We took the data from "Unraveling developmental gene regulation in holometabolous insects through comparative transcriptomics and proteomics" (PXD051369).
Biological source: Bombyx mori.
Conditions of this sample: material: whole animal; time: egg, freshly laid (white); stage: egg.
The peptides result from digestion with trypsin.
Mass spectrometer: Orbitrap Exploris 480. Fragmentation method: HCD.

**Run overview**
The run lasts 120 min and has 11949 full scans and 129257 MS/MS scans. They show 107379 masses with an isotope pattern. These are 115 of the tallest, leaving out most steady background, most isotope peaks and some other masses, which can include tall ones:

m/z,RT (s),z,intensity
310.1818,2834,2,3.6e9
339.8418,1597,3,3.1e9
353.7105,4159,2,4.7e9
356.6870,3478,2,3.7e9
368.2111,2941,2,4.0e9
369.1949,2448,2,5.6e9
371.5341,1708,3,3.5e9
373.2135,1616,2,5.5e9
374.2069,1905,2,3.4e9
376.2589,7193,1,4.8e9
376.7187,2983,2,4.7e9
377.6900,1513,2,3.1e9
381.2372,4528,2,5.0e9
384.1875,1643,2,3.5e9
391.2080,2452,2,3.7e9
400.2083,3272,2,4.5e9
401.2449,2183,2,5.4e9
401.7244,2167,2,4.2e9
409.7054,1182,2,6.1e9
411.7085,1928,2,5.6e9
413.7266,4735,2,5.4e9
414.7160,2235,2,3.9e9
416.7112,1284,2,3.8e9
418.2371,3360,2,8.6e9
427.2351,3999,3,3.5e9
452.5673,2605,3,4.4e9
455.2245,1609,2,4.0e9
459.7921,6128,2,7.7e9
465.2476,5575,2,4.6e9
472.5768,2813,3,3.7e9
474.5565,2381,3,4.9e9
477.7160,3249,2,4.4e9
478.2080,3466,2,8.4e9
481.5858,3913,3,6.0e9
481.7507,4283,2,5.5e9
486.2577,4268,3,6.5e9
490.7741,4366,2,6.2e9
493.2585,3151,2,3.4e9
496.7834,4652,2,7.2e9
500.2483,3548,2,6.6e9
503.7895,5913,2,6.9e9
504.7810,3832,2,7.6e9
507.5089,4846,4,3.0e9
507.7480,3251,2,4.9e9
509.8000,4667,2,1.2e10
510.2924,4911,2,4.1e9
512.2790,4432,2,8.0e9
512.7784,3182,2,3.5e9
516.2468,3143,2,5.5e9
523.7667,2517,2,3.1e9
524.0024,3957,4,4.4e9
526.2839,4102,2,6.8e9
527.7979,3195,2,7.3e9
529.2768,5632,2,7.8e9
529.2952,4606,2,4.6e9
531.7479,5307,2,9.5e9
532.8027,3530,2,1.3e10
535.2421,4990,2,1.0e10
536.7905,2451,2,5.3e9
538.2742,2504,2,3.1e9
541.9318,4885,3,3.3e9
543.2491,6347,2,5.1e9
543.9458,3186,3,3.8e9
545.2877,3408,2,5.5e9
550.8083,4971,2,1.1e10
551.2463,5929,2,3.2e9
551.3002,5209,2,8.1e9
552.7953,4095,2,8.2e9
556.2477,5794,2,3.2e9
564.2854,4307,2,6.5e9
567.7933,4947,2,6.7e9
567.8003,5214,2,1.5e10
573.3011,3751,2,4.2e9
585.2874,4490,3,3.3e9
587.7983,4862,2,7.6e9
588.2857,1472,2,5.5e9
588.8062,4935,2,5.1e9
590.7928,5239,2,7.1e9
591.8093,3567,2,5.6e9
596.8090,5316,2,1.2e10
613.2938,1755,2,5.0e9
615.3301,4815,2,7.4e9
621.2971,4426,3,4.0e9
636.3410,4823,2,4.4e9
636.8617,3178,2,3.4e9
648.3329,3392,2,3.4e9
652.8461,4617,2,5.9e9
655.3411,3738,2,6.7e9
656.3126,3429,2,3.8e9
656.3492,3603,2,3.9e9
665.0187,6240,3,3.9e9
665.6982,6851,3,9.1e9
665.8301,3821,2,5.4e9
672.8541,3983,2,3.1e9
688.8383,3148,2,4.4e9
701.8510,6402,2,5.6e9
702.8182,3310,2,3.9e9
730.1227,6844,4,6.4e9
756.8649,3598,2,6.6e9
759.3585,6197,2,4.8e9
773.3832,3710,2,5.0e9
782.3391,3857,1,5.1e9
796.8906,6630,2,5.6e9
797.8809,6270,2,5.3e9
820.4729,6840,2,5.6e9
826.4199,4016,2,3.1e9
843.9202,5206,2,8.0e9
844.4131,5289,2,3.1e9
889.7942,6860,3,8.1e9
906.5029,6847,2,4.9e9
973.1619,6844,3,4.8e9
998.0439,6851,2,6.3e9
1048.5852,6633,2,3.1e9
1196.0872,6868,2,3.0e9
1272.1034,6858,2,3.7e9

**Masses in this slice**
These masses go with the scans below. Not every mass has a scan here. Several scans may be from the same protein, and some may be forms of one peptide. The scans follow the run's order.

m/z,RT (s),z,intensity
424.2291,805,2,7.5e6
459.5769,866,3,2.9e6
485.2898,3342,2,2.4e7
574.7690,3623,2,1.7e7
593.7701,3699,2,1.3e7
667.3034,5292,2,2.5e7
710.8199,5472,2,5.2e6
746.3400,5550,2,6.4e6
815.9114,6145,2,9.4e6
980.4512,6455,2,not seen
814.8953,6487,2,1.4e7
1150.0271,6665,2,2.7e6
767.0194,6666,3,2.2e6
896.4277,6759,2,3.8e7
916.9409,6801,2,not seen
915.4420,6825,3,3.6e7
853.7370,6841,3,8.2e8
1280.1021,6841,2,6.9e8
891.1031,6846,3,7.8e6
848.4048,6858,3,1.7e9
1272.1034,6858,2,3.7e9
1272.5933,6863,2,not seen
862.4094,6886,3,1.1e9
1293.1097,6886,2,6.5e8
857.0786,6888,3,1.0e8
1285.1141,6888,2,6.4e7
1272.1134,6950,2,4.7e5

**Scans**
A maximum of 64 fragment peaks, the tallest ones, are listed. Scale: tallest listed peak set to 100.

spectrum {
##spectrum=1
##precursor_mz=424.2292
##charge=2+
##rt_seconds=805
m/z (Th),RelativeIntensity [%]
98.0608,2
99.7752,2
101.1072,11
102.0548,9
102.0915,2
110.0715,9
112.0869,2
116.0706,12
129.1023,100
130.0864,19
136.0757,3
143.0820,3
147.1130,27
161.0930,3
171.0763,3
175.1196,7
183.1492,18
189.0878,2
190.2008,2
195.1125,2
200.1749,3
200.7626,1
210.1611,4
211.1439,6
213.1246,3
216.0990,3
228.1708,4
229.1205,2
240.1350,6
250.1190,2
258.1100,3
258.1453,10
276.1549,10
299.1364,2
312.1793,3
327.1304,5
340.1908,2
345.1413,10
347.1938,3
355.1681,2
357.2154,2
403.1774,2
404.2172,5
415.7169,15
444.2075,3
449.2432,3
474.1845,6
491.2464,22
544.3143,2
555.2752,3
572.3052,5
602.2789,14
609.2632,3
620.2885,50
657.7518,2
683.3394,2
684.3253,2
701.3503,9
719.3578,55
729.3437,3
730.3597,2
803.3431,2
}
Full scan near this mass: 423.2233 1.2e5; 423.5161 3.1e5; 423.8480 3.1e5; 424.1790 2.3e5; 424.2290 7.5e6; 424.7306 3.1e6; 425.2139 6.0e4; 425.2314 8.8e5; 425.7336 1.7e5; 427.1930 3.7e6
Interpreted peaks:
mz,ion
101.1072,a1
102.0548,immonium E
129.1023,y1-H2O
130.0864,y1-NH3
147.1130,y1
200.1749,a2
210.1611,b2-H2O
211.1439,b2-NH3
216.0990,int(SGA)
228.1708,b2
229.1205,int(VE)
258.1100,int(GAE)
258.1453,y2-H2O
276.1549,y2
340.1908,b3-NH3
345.1413,int(ESGA)
347.1938,y3
357.2154,b3
404.2172,y4
415.7169,parent-NH3++
491.2464,y5
555.2752,b6-NH3
572.3052,b6
602.2789,y6-H2O
620.2885,y6
683.3394,b7-H2O
684.3253,b7-NH3
701.3503,b7
719.3578,y7
ID: KVESGAEK
Assignment confidence: 99%
Alternative assignments: none close

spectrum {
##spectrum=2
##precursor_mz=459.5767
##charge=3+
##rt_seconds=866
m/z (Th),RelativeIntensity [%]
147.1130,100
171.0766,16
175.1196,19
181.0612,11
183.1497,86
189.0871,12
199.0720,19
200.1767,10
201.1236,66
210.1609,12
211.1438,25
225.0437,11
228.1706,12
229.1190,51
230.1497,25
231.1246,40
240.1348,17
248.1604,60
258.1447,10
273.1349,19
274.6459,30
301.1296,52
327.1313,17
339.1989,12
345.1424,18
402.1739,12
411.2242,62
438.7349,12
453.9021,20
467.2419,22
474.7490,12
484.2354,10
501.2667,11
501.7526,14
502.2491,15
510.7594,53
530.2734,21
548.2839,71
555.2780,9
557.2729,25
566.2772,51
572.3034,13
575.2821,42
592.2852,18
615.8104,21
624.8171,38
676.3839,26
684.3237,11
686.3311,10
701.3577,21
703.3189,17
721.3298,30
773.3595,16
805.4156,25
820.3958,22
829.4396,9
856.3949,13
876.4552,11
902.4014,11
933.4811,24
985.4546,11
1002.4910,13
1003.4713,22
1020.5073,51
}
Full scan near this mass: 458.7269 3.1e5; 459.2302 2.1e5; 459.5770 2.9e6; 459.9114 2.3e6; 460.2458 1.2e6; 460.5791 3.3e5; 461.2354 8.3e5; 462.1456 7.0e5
Compared with scan 1, the neutral mass is about 529.26 Da heavier. Shared peaks include scan 1's b2, b6 and y1. Shifted by that mass: that scan's y2 to 805.4156 (y6 here), y3 to 876.4552 (y7 here), y4 to 933.4811 (y8 here), y5 to 1020.5073 (y9 here).
Interpreted peaks:
mz,ion
147.1130,y1
200.1767,a2
201.1236,int(VE-CO)
210.1609,b2-H2O
211.1438,b2-NH3
228.1706,b2
229.1190,int(VE)
230.1497,y2-H2O
240.1348,int(EK-H2O)
248.1604,y2
258.1447,int(EK)
273.1349,int(HY-CO)
274.6459,y4++
301.1296,int(HY)
339.1989,b3-H2O
345.1424,int(ESGA)
411.2242,y3
438.7349,y7++
453.9021,parent-NH3+++
467.2419,y8++
474.7490,b9-H2O++
484.2354,b5-NH3
501.2667,b5
501.7526,y9-H2O++
502.2491,y9-NH3++
510.7594,y9++
530.2734,y4-H2O
548.2839,y4
555.2780,b6-NH3
566.2772,y10-H2O++
572.3034,b6
575.2821,y10++
615.8104,b11++
624.8171,y11++
676.3839,y5
684.3237,b7-NH3
805.4156,y6
829.4396,b8
876.4552,y7
933.4811,y8
1002.4910,y9-H2O
1003.4713,y9-NH3
1020.5073,y9
ID: KVESGAEKHYTK
Assignment confidence: 99%
Alternative assignments: none close

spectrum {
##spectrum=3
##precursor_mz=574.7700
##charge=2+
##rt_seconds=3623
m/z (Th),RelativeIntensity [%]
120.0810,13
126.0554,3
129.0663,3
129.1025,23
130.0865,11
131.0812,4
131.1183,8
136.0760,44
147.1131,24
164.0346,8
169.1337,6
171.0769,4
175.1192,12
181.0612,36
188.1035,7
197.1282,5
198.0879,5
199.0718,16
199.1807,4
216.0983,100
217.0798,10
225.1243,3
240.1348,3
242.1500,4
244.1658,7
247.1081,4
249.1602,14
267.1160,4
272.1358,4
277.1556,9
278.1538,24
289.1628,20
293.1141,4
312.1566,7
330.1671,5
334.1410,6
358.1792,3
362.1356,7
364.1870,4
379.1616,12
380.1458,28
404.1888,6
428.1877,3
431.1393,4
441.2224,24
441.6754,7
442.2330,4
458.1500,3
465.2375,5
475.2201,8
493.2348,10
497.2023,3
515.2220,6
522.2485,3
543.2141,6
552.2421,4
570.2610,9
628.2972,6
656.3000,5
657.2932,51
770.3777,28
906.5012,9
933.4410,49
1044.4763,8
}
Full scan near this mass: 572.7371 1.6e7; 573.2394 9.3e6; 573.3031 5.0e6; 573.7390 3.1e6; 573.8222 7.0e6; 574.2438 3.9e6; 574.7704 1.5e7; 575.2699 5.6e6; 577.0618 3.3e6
Interpreted peaks:
mz,ion
129.1025,y1-H2O
130.0865,y1-NH3
136.0760,immonium Y
147.1131,y1
188.1035,a2
198.0879,b2-H2O
199.0718,b2-NH3
216.0983,b2
249.1602,int(YI-CO)
277.1556,int(YI)
278.1538,y2
293.1141,int(EY)
312.1566,int(ISE-H2O)
330.1671,int(ISE)
362.1356,b3-NH3
364.1870,int(YIS)
379.1616,b3
380.1458,int(SEY)
441.2224,y3
475.2201,b4-NH3
522.2485,y8-H2O++
570.2610,y4
657.2932,y5
770.3777,y6
933.4410,y7
1044.4763,y8-NH3
ID: SQYISEYMK
Assignment confidence: 99%
Alternative assignments: none close

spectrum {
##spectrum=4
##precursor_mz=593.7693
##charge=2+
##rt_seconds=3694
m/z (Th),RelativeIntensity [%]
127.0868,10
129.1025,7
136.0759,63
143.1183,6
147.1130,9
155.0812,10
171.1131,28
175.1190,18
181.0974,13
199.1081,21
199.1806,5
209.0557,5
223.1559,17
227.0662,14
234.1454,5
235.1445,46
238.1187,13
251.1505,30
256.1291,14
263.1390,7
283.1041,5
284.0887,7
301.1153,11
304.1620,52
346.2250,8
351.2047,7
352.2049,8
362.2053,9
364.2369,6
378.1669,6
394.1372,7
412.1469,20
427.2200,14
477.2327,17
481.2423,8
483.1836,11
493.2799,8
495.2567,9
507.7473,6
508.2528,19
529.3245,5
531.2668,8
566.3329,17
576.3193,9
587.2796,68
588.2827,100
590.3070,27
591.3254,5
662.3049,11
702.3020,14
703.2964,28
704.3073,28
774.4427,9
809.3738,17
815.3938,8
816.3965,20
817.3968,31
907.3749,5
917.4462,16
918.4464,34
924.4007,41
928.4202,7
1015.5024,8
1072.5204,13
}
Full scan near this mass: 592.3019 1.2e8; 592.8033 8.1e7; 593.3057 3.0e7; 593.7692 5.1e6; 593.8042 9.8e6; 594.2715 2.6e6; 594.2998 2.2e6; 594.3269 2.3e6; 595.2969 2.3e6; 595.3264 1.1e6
Interpreted peaks:
mz,ion
136.0759,immonium Y
175.1190,y1
235.1445,a2
263.1390,b2
378.1669,b3
531.2668,y4
662.3049,y5
809.3738,y6
907.3749,y7-NH3
924.4007,y7
ID: YVDFMNNQR
Assignment confidence: 85%
Alternative assignments: none close

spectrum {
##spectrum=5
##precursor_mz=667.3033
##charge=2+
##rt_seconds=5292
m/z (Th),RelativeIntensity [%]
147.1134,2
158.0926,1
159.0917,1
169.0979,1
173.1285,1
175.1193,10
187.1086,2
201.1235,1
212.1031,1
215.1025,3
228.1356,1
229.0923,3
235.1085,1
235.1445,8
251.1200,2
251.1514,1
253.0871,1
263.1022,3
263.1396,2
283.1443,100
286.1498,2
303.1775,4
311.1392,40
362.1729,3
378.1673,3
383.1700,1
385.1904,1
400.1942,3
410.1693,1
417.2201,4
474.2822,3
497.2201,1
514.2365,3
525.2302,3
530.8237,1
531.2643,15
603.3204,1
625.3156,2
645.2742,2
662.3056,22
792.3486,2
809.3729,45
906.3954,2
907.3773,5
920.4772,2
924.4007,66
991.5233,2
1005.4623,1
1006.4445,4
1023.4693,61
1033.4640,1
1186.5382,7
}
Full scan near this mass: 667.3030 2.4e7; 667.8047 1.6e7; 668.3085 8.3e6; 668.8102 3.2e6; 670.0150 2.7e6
Compared with scan 4, this peptide measures about 147.07 Da heavier. Shared peaks include scan 4's y1, y4, y5, y6 and y7. Moved by the same mass: that scan's b3 to 525.2302 (b4 here).
Interpreted peaks:
mz,ion
158.0926,y1-NH3
175.1193,y1
187.1086,int(VD-CO)
215.1025,int(VD)
229.0923,int(NN)
235.1085,int(DF-CO)
235.1445,int(YV-CO)
263.1022,int(DF)
263.1396,int(YV)
283.1443,a2
286.1498,y2-NH3
303.1775,y2
311.1392,b2
362.1729,int(VDF)
378.1673,int(YVD)
400.1942,y3-NH3
417.2201,y3
514.2365,y4-NH3
525.2302,b4
531.2643,y4
645.2742,y5-NH3
662.3056,y5
792.3486,y6-NH3
809.3729,y6
906.3954,y7-H2O
907.3773,y7-NH3
924.4007,y7
1005.4623,y8-H2O
1006.4445,y8-NH3
1023.4693,y8
1186.5382,y9
ID: FYVDFMNNQR
Assignment confidence: 99%
Alternative assignments: none close

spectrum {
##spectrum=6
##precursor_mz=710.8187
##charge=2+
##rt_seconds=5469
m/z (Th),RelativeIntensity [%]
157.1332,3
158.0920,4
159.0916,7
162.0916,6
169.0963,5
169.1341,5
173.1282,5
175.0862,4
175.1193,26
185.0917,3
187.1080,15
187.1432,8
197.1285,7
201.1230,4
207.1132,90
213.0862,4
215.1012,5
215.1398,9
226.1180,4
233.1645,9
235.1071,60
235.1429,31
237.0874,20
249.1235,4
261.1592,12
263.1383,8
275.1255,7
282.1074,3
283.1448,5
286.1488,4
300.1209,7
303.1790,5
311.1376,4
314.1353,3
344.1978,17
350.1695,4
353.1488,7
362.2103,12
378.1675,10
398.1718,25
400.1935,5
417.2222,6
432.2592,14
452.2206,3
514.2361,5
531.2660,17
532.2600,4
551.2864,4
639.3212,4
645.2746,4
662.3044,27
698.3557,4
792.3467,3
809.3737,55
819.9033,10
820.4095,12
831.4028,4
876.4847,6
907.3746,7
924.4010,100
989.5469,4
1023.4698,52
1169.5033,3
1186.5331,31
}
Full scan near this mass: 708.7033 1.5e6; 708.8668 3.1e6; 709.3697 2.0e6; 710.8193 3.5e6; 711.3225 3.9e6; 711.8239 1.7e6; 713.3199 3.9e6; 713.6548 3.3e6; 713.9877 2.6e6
Against scan 5, this peptide measures about 87.03 Da heavier. The peaks in common include that scan's y2, y3, y4, y5, y6, y7, y8 and y9. Moved by the same mass: scan 5's b2 to 398.1718 (b3 here).
Interpreted peaks:
mz,ion
158.0920,y1-NH3
175.1193,y1
187.1080,int(VD-CO)
207.1132,a2
215.1012,int(VD)
235.1071,b2
235.1429,int(YV-CO)
263.1383,int(YV)
283.1448,int(FY-CO)
286.1488,y2-NH3
303.1790,y2
311.1376,int(FY)
378.1675,int(YVD)
398.1718,b3
400.1935,y3-NH3
417.2222,y3
514.2361,y4-NH3
531.2660,y4
645.2746,y5-NH3
662.3044,y5
792.3467,y6-NH3
809.3737,y6
907.3746,y7-NH3
924.4010,y7
1023.4698,y8
1169.5033,y9-NH3
1186.5331,y9
ID: SFYVDFMNNQR
Assignment confidence: 99%
Alternative assignments: none close

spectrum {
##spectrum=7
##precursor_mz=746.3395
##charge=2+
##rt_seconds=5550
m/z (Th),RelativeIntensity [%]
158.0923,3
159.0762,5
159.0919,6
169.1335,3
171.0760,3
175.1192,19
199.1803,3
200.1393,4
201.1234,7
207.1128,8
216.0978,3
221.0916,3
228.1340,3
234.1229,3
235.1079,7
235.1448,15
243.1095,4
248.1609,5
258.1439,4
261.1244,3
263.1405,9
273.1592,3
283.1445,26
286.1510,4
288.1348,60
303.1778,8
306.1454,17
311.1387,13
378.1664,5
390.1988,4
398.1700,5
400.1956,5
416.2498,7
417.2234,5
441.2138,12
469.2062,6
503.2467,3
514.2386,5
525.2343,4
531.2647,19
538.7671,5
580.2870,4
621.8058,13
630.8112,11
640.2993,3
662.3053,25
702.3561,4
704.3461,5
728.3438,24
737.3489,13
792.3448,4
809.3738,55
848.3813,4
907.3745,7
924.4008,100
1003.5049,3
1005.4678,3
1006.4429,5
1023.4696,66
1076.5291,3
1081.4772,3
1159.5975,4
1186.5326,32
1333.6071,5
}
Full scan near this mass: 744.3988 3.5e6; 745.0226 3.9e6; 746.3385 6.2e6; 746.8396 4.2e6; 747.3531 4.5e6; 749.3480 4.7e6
Against scan 6, this peptide measures about 71.04 Da heavier. The peaks in common include scan 6's y2, y3, y4, y5, y6, y7, y8 and y9. Moved by the same mass: scan 6's b2 to 306.1454 (b3 here), b3 to 469.2062 (b4 here).
Interpreted peaks:
mz,ion
158.0923,y1-NH3
159.0762,b2
175.1192,y1
207.1128,int(SF-CO)
235.1079,int(SF)
235.1448,int(YV-CO)
243.1095,int(NQ)
263.1405,int(YV)
283.1445,int(FY-CO)
286.1510,y2-NH3
288.1348,b3-H2O
303.1778,y2
306.1454,b3
311.1387,int(FY)
378.1664,int(YVD)
398.1700,int(SFY)
400.1956,y3-NH3
417.2234,y3
441.2138,a4
469.2062,b4
514.2386,y4-NH3
525.2343,int(FYVD)
531.2647,y4
662.3053,y5
792.3448,y6-NH3
809.3738,y6
907.3745,y7-NH3
924.4008,y7
1005.4678,y8-H2O
1006.4429,y8-NH3
1023.4696,y8
1186.5326,y9
1333.6071,y10
ID: ASFYVDFMNNQR
Assignment confidence: 99%
Alternative assignments: none close

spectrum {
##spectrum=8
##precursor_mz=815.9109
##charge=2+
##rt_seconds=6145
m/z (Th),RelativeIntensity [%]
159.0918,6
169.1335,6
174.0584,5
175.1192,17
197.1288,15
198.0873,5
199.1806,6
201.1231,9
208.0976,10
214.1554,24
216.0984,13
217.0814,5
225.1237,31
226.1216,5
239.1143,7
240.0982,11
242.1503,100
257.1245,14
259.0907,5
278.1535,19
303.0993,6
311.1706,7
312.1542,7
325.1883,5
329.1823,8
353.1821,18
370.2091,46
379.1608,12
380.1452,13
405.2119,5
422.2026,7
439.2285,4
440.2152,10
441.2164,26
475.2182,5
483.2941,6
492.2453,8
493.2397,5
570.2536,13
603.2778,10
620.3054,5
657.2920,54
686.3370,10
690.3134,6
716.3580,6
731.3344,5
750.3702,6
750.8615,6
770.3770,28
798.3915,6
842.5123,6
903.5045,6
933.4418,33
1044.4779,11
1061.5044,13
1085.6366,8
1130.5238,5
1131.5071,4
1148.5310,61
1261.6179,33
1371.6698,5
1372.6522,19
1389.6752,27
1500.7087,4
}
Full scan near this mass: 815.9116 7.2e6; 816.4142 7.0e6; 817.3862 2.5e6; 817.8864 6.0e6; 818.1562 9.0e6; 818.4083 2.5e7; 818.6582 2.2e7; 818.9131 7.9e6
Against scan 3, this peptide measures about 482.28 Da heavier. Recurring here: that scan's y2, y3, y5, y6 and y7.
Interpreted peaks:
mz,ion
198.0873,int(SQ-H2O)
201.1231,int(LS)
214.1554,a2
216.0984,int(SQ)
217.0814,int(SE)
225.1237,b2-NH3
242.1503,b2
257.1245,int(QQ)
278.1535,y2
311.1706,int(QLS-H2O)
329.1823,int(QLS)
353.1821,b3-NH3
370.2091,b3
379.1608,int(SQY)
380.1452,int(SEY)
405.2119,int(QYI)
441.2164,y3
483.2941,b4
492.2453,int(LSQY)
657.2920,y5
686.3370,y11-H2O++
750.3702,y12-H2O++
750.8615,y12-NH3++
770.3770,y6
933.4418,y7
1044.4779,y8-NH3
1061.5044,y8
1130.5238,y9-H2O
1131.5071,y9-NH3
1148.5310,y9
1261.6179,y10
1371.6698,y11-H2O
1372.6522,y11-NH3
1389.6752,y11
1500.7087,y12-NH3
ID: LQQLSQYISEYMK
Assignment confidence: 99%
Alternative assignments: none close

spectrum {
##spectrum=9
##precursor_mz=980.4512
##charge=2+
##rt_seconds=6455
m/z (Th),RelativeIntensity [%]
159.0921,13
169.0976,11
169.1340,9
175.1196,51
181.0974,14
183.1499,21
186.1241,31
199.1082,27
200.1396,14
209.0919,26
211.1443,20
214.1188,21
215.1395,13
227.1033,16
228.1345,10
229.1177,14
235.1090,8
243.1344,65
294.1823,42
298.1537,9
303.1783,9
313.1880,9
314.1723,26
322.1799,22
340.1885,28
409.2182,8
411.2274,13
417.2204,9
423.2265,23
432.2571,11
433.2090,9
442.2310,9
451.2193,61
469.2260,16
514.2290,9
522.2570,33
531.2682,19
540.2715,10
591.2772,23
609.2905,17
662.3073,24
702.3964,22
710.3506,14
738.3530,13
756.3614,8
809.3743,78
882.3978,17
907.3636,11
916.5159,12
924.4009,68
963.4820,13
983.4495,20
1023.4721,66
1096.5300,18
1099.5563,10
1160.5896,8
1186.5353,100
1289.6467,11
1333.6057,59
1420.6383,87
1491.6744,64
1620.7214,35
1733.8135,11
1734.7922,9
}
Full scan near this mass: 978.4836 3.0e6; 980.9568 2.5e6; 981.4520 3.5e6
Against scan 7, this peptide measures about 468.22 Da heavier. The peaks in common include scan 7's y3, y4, y5, y6, y7, y8, y9 and y10.
Interpreted peaks:
mz,ion
175.1196,y1
183.1499,int(PL-CO)
199.1082,a2
209.0919,b2-H2O
211.1443,int(PL)
215.1395,int(LE-CO)
227.1033,b2
235.1090,int(SF)
243.1344,int(LE)
303.1783,y2
314.1723,int(LEA)
322.1799,b3-H2O
340.1885,b3
411.2274,int(PLEA)
417.2204,y3
451.2193,b4-H2O
469.2260,b4
522.2570,b5-H2O
531.2682,y4
540.2715,b5
609.2905,b6-H2O
662.3073,y5
756.3614,b7-H2O
809.3743,y6
924.4009,y7
1023.4721,y8
1186.5353,y9
1333.6057,y10
1420.6383,y11
1491.6744,y12
1620.7214,y13
1733.8135,y14
ID: EPLEASFYVDFMNNQR
Assignment confidence: 99%
Alternative assignments: none close

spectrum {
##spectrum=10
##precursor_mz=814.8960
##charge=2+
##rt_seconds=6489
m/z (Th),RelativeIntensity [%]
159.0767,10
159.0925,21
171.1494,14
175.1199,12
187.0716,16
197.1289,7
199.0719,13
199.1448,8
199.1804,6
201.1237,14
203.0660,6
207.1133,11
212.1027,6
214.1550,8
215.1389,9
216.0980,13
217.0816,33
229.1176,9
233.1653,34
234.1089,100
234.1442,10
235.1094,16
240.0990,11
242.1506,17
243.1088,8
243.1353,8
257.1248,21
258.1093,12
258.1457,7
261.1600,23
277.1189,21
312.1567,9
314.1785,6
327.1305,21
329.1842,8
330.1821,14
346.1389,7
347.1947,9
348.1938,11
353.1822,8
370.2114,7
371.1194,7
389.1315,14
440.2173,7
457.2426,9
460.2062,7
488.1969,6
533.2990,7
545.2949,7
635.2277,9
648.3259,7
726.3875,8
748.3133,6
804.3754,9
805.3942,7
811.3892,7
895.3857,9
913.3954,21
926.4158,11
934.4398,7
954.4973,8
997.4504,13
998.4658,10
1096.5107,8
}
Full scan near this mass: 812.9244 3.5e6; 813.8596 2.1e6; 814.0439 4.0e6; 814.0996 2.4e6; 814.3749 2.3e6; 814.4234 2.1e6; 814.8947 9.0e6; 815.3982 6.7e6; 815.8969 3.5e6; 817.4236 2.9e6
Interpreted peaks:
mz,ion
216.0980,y2-H2O
217.0816,y2-NH3
233.1653,a2
234.1089,y2
261.1600,b2
329.1842,y3-H2O
330.1821,b3-H2O
347.1947,y3
348.1938,b3
370.2114,int(LQQ)
457.2426,y4-H2O
895.3857,b8-H2O
913.3954,b8
ID: LFSFSESDLQQLSQ
Assignment confidence: 85%
Alternative assignments: none close

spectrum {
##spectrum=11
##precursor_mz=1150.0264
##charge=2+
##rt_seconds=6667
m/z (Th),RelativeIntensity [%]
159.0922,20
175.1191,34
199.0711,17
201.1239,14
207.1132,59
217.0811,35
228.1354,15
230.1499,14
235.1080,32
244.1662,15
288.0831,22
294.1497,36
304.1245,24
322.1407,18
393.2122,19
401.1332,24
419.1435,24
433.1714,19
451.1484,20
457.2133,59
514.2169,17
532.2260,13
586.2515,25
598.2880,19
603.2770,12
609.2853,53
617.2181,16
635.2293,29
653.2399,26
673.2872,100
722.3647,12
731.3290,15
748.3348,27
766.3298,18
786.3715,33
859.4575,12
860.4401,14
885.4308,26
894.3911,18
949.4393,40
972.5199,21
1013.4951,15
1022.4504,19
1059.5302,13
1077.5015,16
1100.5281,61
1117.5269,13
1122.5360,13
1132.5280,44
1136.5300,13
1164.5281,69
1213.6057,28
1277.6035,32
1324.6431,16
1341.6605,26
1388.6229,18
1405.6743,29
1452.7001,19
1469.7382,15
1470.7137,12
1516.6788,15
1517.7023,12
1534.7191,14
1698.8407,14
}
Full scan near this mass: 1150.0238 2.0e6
Interpreted peaks:
mz,ion
199.0711,int(SE-H2O)
201.1239,int(LS)
207.1132,a2
217.0811,int(SE)
230.1499,y2-CH4SO
235.1080,b2
294.1497,y2
322.1407,b3
393.2122,y3-CH4SO
419.1435,int(SESD)
433.1714,b4-H2O
457.2133,y3
586.2515,y4
635.2293,b6-H2O
653.2399,b6
673.2872,y5
766.3298,b7
786.3715,y6
894.3911,b8
949.4393,y7
1013.4951,y8-CH4SO
1022.4504,b9
1077.5015,y8
1100.5281,y9-CH4SO
1117.5269,b10-H2O
1164.5281,y9
1277.6035,y10
1405.6743,y11
1469.7382,y12-CH4SO
ID: SFSESDLQQLSQYISEYM[Oxidation]K
Assignment confidence: 99%
Alternative assignments: none close

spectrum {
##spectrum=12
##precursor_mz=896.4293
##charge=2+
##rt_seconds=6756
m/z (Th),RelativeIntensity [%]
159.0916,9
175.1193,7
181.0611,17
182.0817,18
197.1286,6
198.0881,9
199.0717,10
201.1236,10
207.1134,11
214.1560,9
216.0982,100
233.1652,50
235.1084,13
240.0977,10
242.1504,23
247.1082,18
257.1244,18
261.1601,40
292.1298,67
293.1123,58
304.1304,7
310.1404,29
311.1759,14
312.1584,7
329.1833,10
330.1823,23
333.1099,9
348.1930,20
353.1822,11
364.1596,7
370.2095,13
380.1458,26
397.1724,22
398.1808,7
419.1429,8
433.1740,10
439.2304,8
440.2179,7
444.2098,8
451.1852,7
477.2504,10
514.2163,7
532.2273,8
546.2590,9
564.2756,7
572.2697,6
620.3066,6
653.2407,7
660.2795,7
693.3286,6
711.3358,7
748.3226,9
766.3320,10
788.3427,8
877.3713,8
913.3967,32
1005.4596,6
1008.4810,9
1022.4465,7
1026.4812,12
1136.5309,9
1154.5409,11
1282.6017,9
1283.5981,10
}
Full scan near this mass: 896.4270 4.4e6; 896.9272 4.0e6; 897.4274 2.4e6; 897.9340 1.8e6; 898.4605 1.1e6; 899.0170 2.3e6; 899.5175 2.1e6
Compared with scan 10, this peptide measures about 163.07 Da heavier. The peaks in common include scan 10's b2, b3 and b8. Moved by the same mass: scan 10's y2 to 397.1724 (y3 here).
Interpreted peaks:
mz,ion
182.0817,y1
198.0881,int(SQ-H2O)
201.1236,int(LS)
207.1134,int(FS-CO)
214.1560,int(LQ-CO)
216.0982,int(SQ)
233.1652,a2
235.1084,int(FS)
242.1504,int(LQ)
257.1244,int(QQ)
261.1601,b2
292.1298,y2-H2O
293.1123,y2-NH3
310.1404,y2
329.1833,int(QLS)
330.1823,b3-H2O
348.1930,b3
370.2095,int(LQQ)
380.1458,y3-NH3
397.1724,y3
419.1429,int(SESD)
444.2098,int(SDLQ)
451.1852,int(SFSE)
477.2504,b4-H2O
620.3066,y5-H2O
693.3286,b6-H2O
711.3358,b6
913.3967,b8
1026.4812,b9
1136.5309,b10-H2O
1154.5409,b10
1282.6017,b11
1283.5981,b11 isotope
ID: LFSFSESDLQQLSQY
Assignment confidence: 99%
Alternative assignments: none close

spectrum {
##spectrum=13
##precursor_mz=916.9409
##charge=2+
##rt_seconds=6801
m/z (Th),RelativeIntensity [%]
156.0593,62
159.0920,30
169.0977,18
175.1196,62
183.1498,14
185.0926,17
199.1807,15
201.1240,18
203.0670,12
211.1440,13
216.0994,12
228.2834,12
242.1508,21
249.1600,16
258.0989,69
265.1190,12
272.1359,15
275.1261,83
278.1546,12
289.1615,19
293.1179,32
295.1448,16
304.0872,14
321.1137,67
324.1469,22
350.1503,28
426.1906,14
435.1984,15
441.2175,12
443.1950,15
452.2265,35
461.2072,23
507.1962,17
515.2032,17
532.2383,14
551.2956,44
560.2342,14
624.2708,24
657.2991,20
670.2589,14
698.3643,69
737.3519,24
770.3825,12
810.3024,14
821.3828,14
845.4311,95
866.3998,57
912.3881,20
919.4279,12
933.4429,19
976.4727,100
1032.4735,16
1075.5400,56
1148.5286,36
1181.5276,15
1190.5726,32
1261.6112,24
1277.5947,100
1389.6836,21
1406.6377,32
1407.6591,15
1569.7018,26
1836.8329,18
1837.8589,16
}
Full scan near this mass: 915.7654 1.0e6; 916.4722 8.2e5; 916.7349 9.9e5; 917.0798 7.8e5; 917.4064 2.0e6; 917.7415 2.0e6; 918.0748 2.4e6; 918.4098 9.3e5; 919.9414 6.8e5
Against scan 8, this peptide measures about 202.06 Da heavier. The peaks in common include that scan's y2, y3, y5, y6, y7, y9, y10 and y11.
Interpreted peaks:
mz,ion
203.0670,b2
278.1546,y2
426.1906,b4-H2O
441.2175,y3
657.2991,y5
770.3825,y6
933.4429,y7
1148.5286,y9
1261.6112,y10
1389.6836,y11
ID: SDLQQLSQYISEYMK
Assignment confidence: 90%
Alternative assignments: none close

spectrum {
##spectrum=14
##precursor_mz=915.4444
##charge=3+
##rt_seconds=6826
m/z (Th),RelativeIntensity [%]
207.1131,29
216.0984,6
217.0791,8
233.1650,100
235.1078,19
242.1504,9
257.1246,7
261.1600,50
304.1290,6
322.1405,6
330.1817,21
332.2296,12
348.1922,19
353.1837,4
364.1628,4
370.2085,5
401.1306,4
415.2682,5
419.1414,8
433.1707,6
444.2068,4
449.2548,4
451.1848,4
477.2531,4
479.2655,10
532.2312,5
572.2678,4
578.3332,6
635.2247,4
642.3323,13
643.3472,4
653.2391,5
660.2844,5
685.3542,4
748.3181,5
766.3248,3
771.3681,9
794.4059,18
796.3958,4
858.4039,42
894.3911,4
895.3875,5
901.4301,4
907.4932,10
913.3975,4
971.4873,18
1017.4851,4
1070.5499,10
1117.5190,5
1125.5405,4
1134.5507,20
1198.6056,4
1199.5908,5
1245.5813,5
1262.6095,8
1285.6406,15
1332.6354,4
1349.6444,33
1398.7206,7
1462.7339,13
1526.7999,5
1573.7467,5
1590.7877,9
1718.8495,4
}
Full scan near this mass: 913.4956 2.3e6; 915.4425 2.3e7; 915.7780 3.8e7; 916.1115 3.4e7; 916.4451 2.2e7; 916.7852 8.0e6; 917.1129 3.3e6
Against scan 12, this peptide measures about 952.47 Da heavier. The peaks in common include scan 12's b2, b3 and b8. Moved by the same mass: that scan's y1 to 1134.5507 (y8 here), y2 to 1262.6095 (y9 here), y3 to 1349.6444 (y10 here).
Interpreted peaks:
mz,ion
207.1131,int(FS-CO)
216.0984,int(SQ)
233.1650,a2
235.1078,int(FS)
242.1504,int(LQ)
257.1246,int(QQ)
261.1600,b2
304.1290,int(SFS-H2O)
322.1405,int(SFS)
330.1817,b3-H2O
332.2296,y2
348.1922,b3
370.2085,int(LQQ)
415.2682,y3-CH4SO
419.1414,int(SESD)
444.2068,int(SDLQ)
451.1848,int(SFSE)
477.2531,b4-H2O
479.2655,y3
578.3332,y4-CH4SO
642.3323,y4
771.3681,y5
794.4059,y6-CH4SO
858.4039,y6
895.3875,b8-H2O
907.4932,y7-CH4SO
913.3975,b8
971.4873,y7
1070.5499,y8-CH4SO
1117.5190,y8-NH3
1125.5405,y18++
1134.5507,y8
1198.6056,y9-CH4SO
1245.5813,y9-NH3
1262.6095,y9
1285.6406,y10-CH4SO
1349.6444,y10
1398.7206,y11-CH4SO
1462.7339,y11
1573.7467,y12-NH3
1590.7877,y12
1718.8495,y13
ID: LFSFSESDLQQLSQYISEYM[Oxidation]K[Carbamidomethyl]K
Assignment confidence: 70%
Alternative assignments: LFSFSESDLQQLSQYISEYM[Oxidation]KK[Carbamidomethyl] - 5%
Same sequence; the site is what is uncertain.

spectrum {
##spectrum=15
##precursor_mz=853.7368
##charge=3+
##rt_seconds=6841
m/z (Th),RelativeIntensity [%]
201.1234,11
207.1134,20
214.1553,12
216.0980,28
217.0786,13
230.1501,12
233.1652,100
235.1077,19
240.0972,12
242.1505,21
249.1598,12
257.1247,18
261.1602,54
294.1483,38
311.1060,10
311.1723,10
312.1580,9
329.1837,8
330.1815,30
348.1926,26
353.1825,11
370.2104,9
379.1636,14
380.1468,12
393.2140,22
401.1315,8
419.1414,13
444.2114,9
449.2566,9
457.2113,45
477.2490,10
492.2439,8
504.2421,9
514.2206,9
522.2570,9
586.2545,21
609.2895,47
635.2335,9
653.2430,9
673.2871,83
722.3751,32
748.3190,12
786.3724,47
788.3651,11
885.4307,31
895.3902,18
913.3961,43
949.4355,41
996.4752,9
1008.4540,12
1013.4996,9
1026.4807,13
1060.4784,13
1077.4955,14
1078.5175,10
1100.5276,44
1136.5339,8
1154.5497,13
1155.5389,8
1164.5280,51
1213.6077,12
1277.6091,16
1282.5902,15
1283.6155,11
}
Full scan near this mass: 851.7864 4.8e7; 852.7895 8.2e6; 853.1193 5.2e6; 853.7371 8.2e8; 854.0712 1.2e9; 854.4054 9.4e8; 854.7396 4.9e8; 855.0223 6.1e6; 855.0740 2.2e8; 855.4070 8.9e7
Compared with scan 11, this peptide measures about 260.15 Da heavier. The peaks in common include scan 11's y3, y4, y5, y6, y7, y8, y9 and y10. Moved by the same mass: scan 11's b6 to 913.3961 (b8 here), b7 to 1026.4807 (b9 here), b9 to 1282.5902 (b11 here).
Interpreted peaks:
mz,ion
201.1234,int(LS)
207.1134,int(FS-CO)
214.1553,int(LQ-CO)
216.0980,int(SQ)
230.1501,y2-CH4SO
233.1652,a2
235.1077,int(FS)
242.1505,int(LQ)
257.1247,int(QQ)
261.1602,b2
294.1483,y2
311.1060,int(YM[Oxidation])
311.1723,int(QLS-H2O)
329.1837,int(QLS)
330.1815,b3-H2O
348.1926,b3
370.2104,int(LQQ)
379.1636,int(SQY)
380.1468,int(SEY)
393.2140,y3-CH4SO
419.1414,int(SESD)
444.2114,int(SDLQ)
457.2113,y3
477.2490,b4-H2O
492.2439,int(LSQY)
522.2570,y4-CH4SO
586.2545,y4
609.2895,y5-CH4SO
673.2871,y5
722.3751,y6-CH4SO
786.3724,y6
895.3902,b8-H2O
913.3961,b8
949.4355,y7
1013.4996,y8-CH4SO
1026.4807,b9
1077.4955,y8
1100.5276,y9-CH4SO
1136.5339,b10-H2O
1164.5280,y9
1213.6077,y10-CH4SO
1277.6091,y10
1282.5902,b11
ID: LFSFSESDLQQLSQYISEYM[Oxidation]K
Assignment confidence: 99%
Alternative assignments: none close

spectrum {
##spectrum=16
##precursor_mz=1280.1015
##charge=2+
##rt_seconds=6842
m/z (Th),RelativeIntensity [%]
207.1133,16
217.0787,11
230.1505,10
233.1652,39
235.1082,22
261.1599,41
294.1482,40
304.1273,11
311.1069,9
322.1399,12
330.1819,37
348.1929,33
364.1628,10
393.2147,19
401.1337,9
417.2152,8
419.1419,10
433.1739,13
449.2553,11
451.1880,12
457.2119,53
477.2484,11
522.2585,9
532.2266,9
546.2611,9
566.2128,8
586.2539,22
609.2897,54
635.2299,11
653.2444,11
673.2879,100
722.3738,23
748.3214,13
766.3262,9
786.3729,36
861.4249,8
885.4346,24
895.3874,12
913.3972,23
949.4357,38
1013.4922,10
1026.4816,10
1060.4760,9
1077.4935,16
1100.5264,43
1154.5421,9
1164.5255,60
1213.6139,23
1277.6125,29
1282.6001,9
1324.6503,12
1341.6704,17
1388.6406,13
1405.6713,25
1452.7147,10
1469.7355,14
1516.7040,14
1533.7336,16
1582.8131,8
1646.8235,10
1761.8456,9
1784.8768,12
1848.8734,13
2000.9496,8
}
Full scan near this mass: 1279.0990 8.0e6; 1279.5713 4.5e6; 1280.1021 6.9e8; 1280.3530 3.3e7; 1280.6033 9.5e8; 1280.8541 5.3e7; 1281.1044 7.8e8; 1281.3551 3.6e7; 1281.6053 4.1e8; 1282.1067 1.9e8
The same neutral mass as scan 15, at another charge and at about the same time. The peaks in common include that scan's y3, y4, y5, y6, y7, y8, y9 and y10.
Interpreted peaks:
mz,ion
207.1133,int(FS-CO)
230.1505,y2-CH4SO
233.1652,a2
235.1082,int(FS)
261.1599,b2
294.1482,y2
311.1069,int(YM[Oxidation])
322.1399,int(SFS)
330.1819,b3-H2O
348.1929,b3
393.2147,y3-CH4SO
419.1419,int(SESD)
457.2119,y3
477.2484,b4-H2O
522.2585,y4-CH4SO
586.2539,y4
609.2897,y5-CH4SO
673.2879,y5
722.3738,y6-CH4SO
786.3729,y6
885.4346,y7-CH4SO
895.3874,b8-H2O
913.3972,b8
949.4357,y7
1013.4922,y8-CH4SO
1026.4816,b9
1060.4760,y8-NH3
1077.4935,y8
1100.5264,y9-CH4SO
1154.5421,b10
1164.5255,y9
1213.6139,y10-CH4SO
1277.6125,y10
1282.6001,b11
1341.6704,y11-CH4SO
1388.6406,y11-NH3
1405.6713,y11
1469.7355,y12-CH4SO
1516.7040,y12-NH3
1533.7336,y12
1582.8131,y13-CH4SO
1646.8235,y13
1761.8456,y14
1784.8768,y15-CH4SO
1848.8734,y15
2000.9496,y17-CH4SO
ID: LFSFSESDLQQLSQYISEYM[Oxidation]K
Assignment confidence: 99%
Alternative assignments: none close

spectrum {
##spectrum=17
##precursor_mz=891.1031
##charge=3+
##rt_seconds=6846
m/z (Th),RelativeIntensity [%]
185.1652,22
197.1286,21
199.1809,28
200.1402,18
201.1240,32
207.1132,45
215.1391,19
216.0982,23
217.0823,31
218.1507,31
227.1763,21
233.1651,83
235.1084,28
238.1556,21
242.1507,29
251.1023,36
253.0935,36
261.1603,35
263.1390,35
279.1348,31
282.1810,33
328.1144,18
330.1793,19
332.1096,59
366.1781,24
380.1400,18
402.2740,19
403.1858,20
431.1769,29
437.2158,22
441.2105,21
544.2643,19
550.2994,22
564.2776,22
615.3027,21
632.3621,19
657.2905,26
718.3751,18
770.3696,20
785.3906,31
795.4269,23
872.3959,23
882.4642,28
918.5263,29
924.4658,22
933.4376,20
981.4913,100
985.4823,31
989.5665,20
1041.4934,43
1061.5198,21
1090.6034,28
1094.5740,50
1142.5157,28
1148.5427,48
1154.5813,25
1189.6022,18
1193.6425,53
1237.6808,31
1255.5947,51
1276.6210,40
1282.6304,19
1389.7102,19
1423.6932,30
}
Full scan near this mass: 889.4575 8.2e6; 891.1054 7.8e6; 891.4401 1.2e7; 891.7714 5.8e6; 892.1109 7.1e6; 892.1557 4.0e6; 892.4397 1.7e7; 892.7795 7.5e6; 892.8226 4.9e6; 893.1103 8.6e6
Compared with scan 12, this peptide measures about 879.44 Da heavier. Recurring here: scan 12's b2. Moved by the same mass: that scan's y1 to 1061.5198 (y8 here), y2 to 1189.6022 (y9 here), y3 to 1276.6210 (y10 here).
Interpreted peaks:
mz,ion
233.1651,a2
261.1603,b2
330.1793,b3-H2O
564.2776,b5-H2O
785.3906,y6
1061.5198,y8
1189.6022,y9
1276.6210,y10
1389.7102,y11
ID: LFSFSESDLQQLSQYISEYMKK
Assignment confidence: 90%
Alternative assignments: none close

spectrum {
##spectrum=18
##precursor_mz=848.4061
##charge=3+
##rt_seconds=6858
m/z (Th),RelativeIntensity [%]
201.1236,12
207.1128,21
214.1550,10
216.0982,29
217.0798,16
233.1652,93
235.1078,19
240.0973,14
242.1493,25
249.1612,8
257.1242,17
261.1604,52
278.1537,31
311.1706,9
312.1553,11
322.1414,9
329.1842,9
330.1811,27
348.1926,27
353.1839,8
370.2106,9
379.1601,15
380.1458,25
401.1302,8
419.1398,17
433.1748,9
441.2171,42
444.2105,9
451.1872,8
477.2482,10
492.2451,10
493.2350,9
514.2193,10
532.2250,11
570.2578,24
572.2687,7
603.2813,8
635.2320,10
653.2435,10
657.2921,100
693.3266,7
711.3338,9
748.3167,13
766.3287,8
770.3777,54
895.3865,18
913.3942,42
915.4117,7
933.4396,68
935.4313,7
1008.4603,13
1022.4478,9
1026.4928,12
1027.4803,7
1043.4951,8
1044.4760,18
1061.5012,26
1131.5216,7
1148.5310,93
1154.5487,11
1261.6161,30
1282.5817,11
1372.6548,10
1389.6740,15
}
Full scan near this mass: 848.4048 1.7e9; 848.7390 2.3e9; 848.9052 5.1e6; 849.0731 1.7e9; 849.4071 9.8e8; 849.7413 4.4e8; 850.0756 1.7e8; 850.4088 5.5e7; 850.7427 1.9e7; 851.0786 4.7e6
Relative to scan 16, the neutral mass is about 15.99 Da lighter. Recurring here: that scan's b2, b3, b8 and b10. Moved by the same mass: that scan's y2 to 278.1537, y3 to 441.2171, y4 to 570.2578, y5 to 657.2921, y6 to 770.3777.
Interpreted peaks:
mz,ion
201.1236,int(LS)
207.1128,int(FS-CO)
214.1550,int(LQ-CO)
216.0982,int(SQ)
233.1652,a2
235.1078,int(FS)
242.1493,int(LQ)
257.1242,int(QQ)
261.1604,b2
278.1537,y2
311.1706,int(QLS-H2O)
322.1414,int(SFS)
329.1842,int(QLS)
330.1811,b3-H2O
348.1926,b3
370.2106,int(LQQ)
379.1601,int(SQY)
380.1458,int(SEY)
419.1398,int(SESD)
441.2171,y3
444.2105,int(SDLQ)
477.2482,b4-H2O
492.2451,int(LSQY)
570.2578,y4
657.2921,y5
693.3266,b6-H2O
711.3338,b6
770.3777,y6
895.3865,b8-H2O
913.3942,b8
933.4396,y7
1008.4603,b9-H2O
1043.4951,y8-H2O
1044.4760,y8-NH3
1061.5012,y8
1148.5310,y9
1154.5487,b10
1261.6161,y10
1372.6548,y11-NH3
1389.6740,y11
ID: LFSFSESDLQQLSQYISEYMK
Assignment confidence: 99%
Alternative assignments: none close

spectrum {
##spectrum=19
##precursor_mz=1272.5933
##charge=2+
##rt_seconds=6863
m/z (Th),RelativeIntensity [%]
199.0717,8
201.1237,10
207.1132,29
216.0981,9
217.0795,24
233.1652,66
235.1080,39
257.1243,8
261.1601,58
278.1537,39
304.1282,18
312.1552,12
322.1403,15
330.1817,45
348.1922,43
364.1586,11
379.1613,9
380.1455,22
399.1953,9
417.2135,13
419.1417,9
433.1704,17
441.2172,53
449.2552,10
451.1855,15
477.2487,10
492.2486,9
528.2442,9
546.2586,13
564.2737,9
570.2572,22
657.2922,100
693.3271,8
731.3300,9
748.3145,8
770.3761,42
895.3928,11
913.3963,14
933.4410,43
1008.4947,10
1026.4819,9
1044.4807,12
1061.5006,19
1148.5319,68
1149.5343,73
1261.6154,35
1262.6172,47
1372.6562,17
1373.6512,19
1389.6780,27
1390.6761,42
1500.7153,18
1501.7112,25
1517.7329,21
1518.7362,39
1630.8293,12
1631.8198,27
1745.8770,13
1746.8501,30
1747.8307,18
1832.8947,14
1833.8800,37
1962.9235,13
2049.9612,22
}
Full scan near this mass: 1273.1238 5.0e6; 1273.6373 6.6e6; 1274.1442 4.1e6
Relative to scan 18, the neutral mass is about 0.98 Da heavier. The peaks in common include that scan's y4, y5, y6, y7, y8, y9, y10 and y11.
Interpreted peaks:
mz,ion
201.1237,int(LS)
207.1132,int(FS-CO)
216.0981,int(SQ)
233.1652,a2
235.1080,int(FS)
261.1601,b2
278.1537,y2
304.1282,int(SFS-H2O)
322.1403,int(SFS)
330.1817,b3-H2O
348.1922,b3
379.1613,int(SQY)
380.1455,int(SEY)
419.1417,int(SESD)
441.2172,y3
451.1855,int(SFSE)
477.2487,b4-H2O
492.2486,int(LSQY)
570.2572,y4
657.2922,y5
693.3271,b6-H2O
770.3761,y6
895.3928,b8-H2O
913.3963,b8
933.4410,y7
1026.4819,b9
1044.4807,y8-NH3
1061.5006,y8
1148.5319,y9
1149.5343,y9 isotope
1261.6154,y10
1262.6172,y10 isotope
1372.6562,y11-NH3
1373.6512,y11-NH3 isotope
1389.6780,y11
1390.6761,y11 isotope
1500.7153,y12-H2O
1501.7112,y12-H2O isotope
1962.9235,y16
ID: LFSFSESDLQ[Deamidated]QLSQYISEYMK
Assignment confidence: 60%
Alternative assignments: LFSFSESDLQQ[Deamidated]LSQYISEYMK - 40%
Same sequence; the site is what is uncertain.

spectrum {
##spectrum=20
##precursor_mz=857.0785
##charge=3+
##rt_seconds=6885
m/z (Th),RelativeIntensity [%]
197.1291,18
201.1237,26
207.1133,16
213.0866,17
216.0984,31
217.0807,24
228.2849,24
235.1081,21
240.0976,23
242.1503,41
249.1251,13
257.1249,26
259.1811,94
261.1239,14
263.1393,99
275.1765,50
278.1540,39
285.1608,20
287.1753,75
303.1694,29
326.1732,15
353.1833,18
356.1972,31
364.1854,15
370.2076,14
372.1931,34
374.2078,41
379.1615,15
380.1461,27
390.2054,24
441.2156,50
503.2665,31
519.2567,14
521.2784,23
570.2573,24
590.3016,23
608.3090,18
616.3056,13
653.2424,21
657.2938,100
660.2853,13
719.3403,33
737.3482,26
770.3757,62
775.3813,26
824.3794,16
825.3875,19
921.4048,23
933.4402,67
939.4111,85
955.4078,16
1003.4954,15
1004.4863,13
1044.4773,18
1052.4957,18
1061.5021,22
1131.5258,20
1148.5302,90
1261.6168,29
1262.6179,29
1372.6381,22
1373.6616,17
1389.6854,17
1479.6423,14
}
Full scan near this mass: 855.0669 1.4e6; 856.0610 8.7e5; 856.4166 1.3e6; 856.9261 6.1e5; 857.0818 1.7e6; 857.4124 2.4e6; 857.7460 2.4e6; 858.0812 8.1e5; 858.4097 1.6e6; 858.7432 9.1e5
Relative to scan 18, this peptide measures about 26.02 Da heavier. The peaks in common include scan 18's y4, y5, y6, y7, y8, y9, y10 and y11. Shifted by that mass: scan 18's b2 to 287.1753, b3 to 374.2078, b6 to 737.3482, b8 to 939.4111.
Interpreted peaks:
mz,ion
201.1237,int(LS)
207.1133,int(FS-CO)
216.0984,int(SQ)
217.0807,int(SE)
235.1081,int(FS)
242.1503,int(LQ)
257.1249,int(QQ)
259.1811,a2
261.1239,y2-NH3
278.1540,y2
287.1753,b2
356.1972,b3-H2O
364.1854,int(YIS)
370.2076,int(LQQ)
374.2078,b3
379.1615,int(SQY)
380.1461,int(SEY)
441.2156,y3
503.2665,b4-H2O
521.2784,b4
570.2573,y4
590.3016,b5-H2O
608.3090,b5
657.2938,y5
719.3403,b6-H2O
737.3482,b6
770.3757,y6
824.3794,b7
921.4048,b8-H2O
933.4402,y7
939.4111,b8
1044.4773,y8-NH3
1052.4957,b9
1061.5021,y8
1148.5302,y9
1261.6168,y10
1262.6179,y10 isotope
1372.6381,y11-NH3
1389.6854,y11
ID: [Delta:H(2)C(2)]-LFSFSESDLQQLSQYISEYMK
Assignment confidence: 85%
Alternative assignments: none close

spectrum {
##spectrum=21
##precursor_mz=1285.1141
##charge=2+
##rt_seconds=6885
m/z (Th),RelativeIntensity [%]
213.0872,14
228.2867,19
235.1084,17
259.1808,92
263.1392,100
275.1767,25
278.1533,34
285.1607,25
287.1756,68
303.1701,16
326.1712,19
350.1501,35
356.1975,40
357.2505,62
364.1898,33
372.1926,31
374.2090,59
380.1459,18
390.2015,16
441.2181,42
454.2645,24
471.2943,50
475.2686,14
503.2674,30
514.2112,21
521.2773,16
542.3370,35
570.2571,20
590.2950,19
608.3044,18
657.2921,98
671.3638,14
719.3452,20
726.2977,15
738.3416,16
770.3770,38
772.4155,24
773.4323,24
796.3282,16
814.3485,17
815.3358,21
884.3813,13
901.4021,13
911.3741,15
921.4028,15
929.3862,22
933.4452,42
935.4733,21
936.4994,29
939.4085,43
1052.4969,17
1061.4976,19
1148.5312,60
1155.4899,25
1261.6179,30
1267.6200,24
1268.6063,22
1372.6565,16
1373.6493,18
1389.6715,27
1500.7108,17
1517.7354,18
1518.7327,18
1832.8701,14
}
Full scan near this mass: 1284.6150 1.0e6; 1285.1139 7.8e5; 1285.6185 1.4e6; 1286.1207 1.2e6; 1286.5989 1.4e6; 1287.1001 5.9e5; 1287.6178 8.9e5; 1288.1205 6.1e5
The same neutral mass as scan 20, at another charge and at about the same time. Shared peaks include scan 20's y4, y5, y6, y7, y8, y9, y10 and y11.
Interpreted peaks:
mz,ion
235.1084,int(FS)
259.1808,a2
278.1533,y2
287.1756,b2
356.1975,b3-H2O
364.1898,int(YIS)
374.2090,b3
380.1459,int(SEY)
441.2181,y3
503.2674,b4-H2O
521.2773,b4
570.2571,y4
590.2950,b5-H2O
608.3044,b5
657.2921,y5
719.3452,b6-H2O
770.3770,y6
921.4028,b8-H2O
933.4452,y7
939.4085,b8
1052.4969,b9
1061.4976,y8
1148.5312,y9
1261.6179,y10
1372.6565,y11-NH3
1373.6493,y11-NH3 isotope
1389.6715,y11
1500.7108,y12-NH3
1517.7354,y12
1518.7327,y12 isotope
1832.8701,y15
ID: [Delta:H(2)C(2)]-LFSFSESDLQQLSQYISEYMK
Assignment confidence: 90%
Alternative assignments: none close

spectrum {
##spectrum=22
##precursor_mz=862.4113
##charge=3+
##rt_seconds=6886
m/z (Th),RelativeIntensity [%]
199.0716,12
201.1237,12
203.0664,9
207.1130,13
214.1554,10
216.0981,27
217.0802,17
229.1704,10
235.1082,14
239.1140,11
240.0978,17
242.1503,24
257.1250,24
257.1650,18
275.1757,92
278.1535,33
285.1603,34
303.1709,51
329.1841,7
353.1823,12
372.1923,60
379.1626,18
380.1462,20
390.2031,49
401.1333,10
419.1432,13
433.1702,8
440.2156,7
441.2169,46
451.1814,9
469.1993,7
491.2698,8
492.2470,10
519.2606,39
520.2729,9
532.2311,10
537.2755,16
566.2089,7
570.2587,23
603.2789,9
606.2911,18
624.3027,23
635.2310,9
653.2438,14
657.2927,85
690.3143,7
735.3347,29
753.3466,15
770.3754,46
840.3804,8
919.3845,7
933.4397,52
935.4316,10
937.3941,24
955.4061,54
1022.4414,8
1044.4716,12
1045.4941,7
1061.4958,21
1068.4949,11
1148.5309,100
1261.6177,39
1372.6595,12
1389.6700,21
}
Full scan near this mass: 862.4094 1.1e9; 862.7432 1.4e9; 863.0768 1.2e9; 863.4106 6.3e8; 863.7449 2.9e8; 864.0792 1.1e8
Relative to scan 18, this peptide measures about 42.02 Da heavier. Shared peaks include that scan's y4, y5, y6, y7, y8, y9, y10 and y11. Shifted by that mass: that scan's b2 to 303.1709, b3 to 390.2031, b6 to 753.3466, b8 to 955.4061.
Interpreted peaks:
mz,ion
199.0716,int(SE-H2O)
201.1237,int(LS)
203.0664,int(SD)
207.1130,int(FS-CO)
214.1554,int(LQ-CO)
216.0981,int(SQ)
217.0802,int(SE)
235.1082,int(FS)
242.1503,int(LQ)
257.1250,int(QQ)
275.1757,a2
278.1535,y2
285.1603,b2-H2O
303.1709,b2
329.1841,int(QLS)
372.1923,b3-H2O
379.1626,int(SQY)
380.1462,int(SEY)
390.2031,b3
419.1432,int(SESD)
441.2169,y3
451.1814,int(SFSE)
492.2470,int(LSQY)
519.2606,b4-H2O
537.2755,b4
570.2587,y4
606.2911,b5-H2O
624.3027,b5
657.2927,y5
735.3347,b6-H2O
753.3466,b6
770.3754,y6
840.3804,b7
933.4397,y7
937.3941,b8-H2O
955.4061,b8
1044.4716,y8-NH3
1061.4958,y8
1068.4949,b9
1148.5309,y9
1261.6177,y10
1372.6595,y11-NH3
1389.6700,y11
ID: [Acetyl]-LFSFSESDLQQLSQYISEYMK
Assignment confidence: 90%
Alternative assignments: none close

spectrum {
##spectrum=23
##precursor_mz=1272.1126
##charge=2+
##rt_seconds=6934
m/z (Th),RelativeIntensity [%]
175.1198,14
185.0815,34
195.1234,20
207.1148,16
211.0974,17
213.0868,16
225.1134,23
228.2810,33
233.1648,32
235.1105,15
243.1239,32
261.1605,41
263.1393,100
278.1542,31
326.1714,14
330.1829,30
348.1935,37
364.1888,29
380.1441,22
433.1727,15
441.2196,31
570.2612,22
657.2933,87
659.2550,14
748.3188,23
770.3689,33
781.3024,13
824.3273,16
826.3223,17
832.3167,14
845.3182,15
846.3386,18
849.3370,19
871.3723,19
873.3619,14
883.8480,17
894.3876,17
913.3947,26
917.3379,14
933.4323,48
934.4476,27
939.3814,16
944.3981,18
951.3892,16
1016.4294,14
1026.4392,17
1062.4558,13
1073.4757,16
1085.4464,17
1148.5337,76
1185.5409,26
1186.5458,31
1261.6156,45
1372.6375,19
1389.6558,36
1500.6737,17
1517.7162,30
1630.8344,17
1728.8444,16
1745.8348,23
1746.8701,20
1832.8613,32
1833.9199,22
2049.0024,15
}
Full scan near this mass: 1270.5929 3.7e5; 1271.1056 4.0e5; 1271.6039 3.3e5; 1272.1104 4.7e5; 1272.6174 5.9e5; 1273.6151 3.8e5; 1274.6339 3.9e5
Same neutral mass as scan 18, in a different charge state. The peaks in common include that scan's y3, y4, y5, y6, y7, y9, y10 and y11.
Interpreted peaks:
mz,ion
207.1148,int(FS-CO)
233.1648,a2
235.1105,int(FS)
261.1605,b2
278.1542,y2
330.1829,b3-H2O
348.1935,b3
364.1888,int(YIS)
380.1441,int(SEY)
441.2196,y3
570.2612,y4
657.2933,y5
770.3689,y6
913.3947,b8
933.4323,y7
1148.5337,y9
1261.6156,y10
1372.6375,y11-NH3
1389.6558,y11
1517.7162,y12
1630.8344,y13
1728.8444,y14-NH3
1745.8348,y14
1832.8613,y15
ID: LFSFSESDLQQLSQYISEYMK
Assignment confidence: 90%
Alternative assignments: none close

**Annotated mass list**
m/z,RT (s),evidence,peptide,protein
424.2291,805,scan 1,KVESGAEK,VG
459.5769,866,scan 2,KVESGAEKHYTK,VG
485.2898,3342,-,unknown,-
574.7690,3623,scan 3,SQYISEYMK,VG
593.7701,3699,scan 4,YVDFMNNQR,VG
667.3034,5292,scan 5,FYVDFMNNQR,VG
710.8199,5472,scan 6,SFYVDFMNNQR,VG
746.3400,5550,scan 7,ASFYVDFMNNQR,VG
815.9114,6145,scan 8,LQQLSQYISEYMK,VG
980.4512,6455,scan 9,EPLEASFYVDFMNNQR,VG
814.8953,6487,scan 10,LFSFSESDLQQLSQ,VG
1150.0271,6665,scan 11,SFSESDLQQLSQYISEYM[Oxidation]K,VG
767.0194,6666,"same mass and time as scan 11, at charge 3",SFSESDLQQLSQYISEYM[Oxidation]K,VG
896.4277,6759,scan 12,LFSFSESDLQQLSQY,VG
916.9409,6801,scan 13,SDLQQLSQYISEYMK,VG
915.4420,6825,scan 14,LFSFSESDLQQLSQYISEYM[Oxidation]K[Carbamidomethyl]K (uncertain),"VG, if the peptide is right"
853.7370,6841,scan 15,LFSFSESDLQQLSQYISEYM[Oxidation]K,VG
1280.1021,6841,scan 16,LFSFSESDLQQLSQYISEYM[Oxidation]K,VG
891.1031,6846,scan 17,LFSFSESDLQQLSQYISEYMKK,VG
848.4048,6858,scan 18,LFSFSESDLQQLSQYISEYMK,VG
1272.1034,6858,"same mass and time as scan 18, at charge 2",LFSFSESDLQQLSQYISEYMK,VG
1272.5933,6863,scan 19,LFSFSESDLQ[Deamidated]QLSQYISEYMK (site uncertain),VG
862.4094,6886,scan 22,[Acetyl]-LFSFSESDLQQLSQYISEYMK,VG
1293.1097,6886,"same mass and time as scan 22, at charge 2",[Acetyl]-LFSFSESDLQQLSQYISEYMK,VG
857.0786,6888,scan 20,[Delta:H(2)C(2)]-LFSFSESDLQQLSQYISEYMK,VG
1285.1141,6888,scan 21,[Delta:H(2)C(2)]-LFSFSESDLQQLSQYISEYMK,VG
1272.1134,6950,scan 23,LFSFSESDLQQLSQYISEYMK,VG

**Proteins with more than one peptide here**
- Scans 1, 2, 3, 4, 5, 6, 7, 8, 9, 10, 11, 12, 13, 15, 16, 17, 18, 19, 20, 21, 22 and 23: 15 peptides of Vitellogenin (VG, Q27309). These scans cover residues 876-924 of its 1782 residues. Scan 14 may belong here too.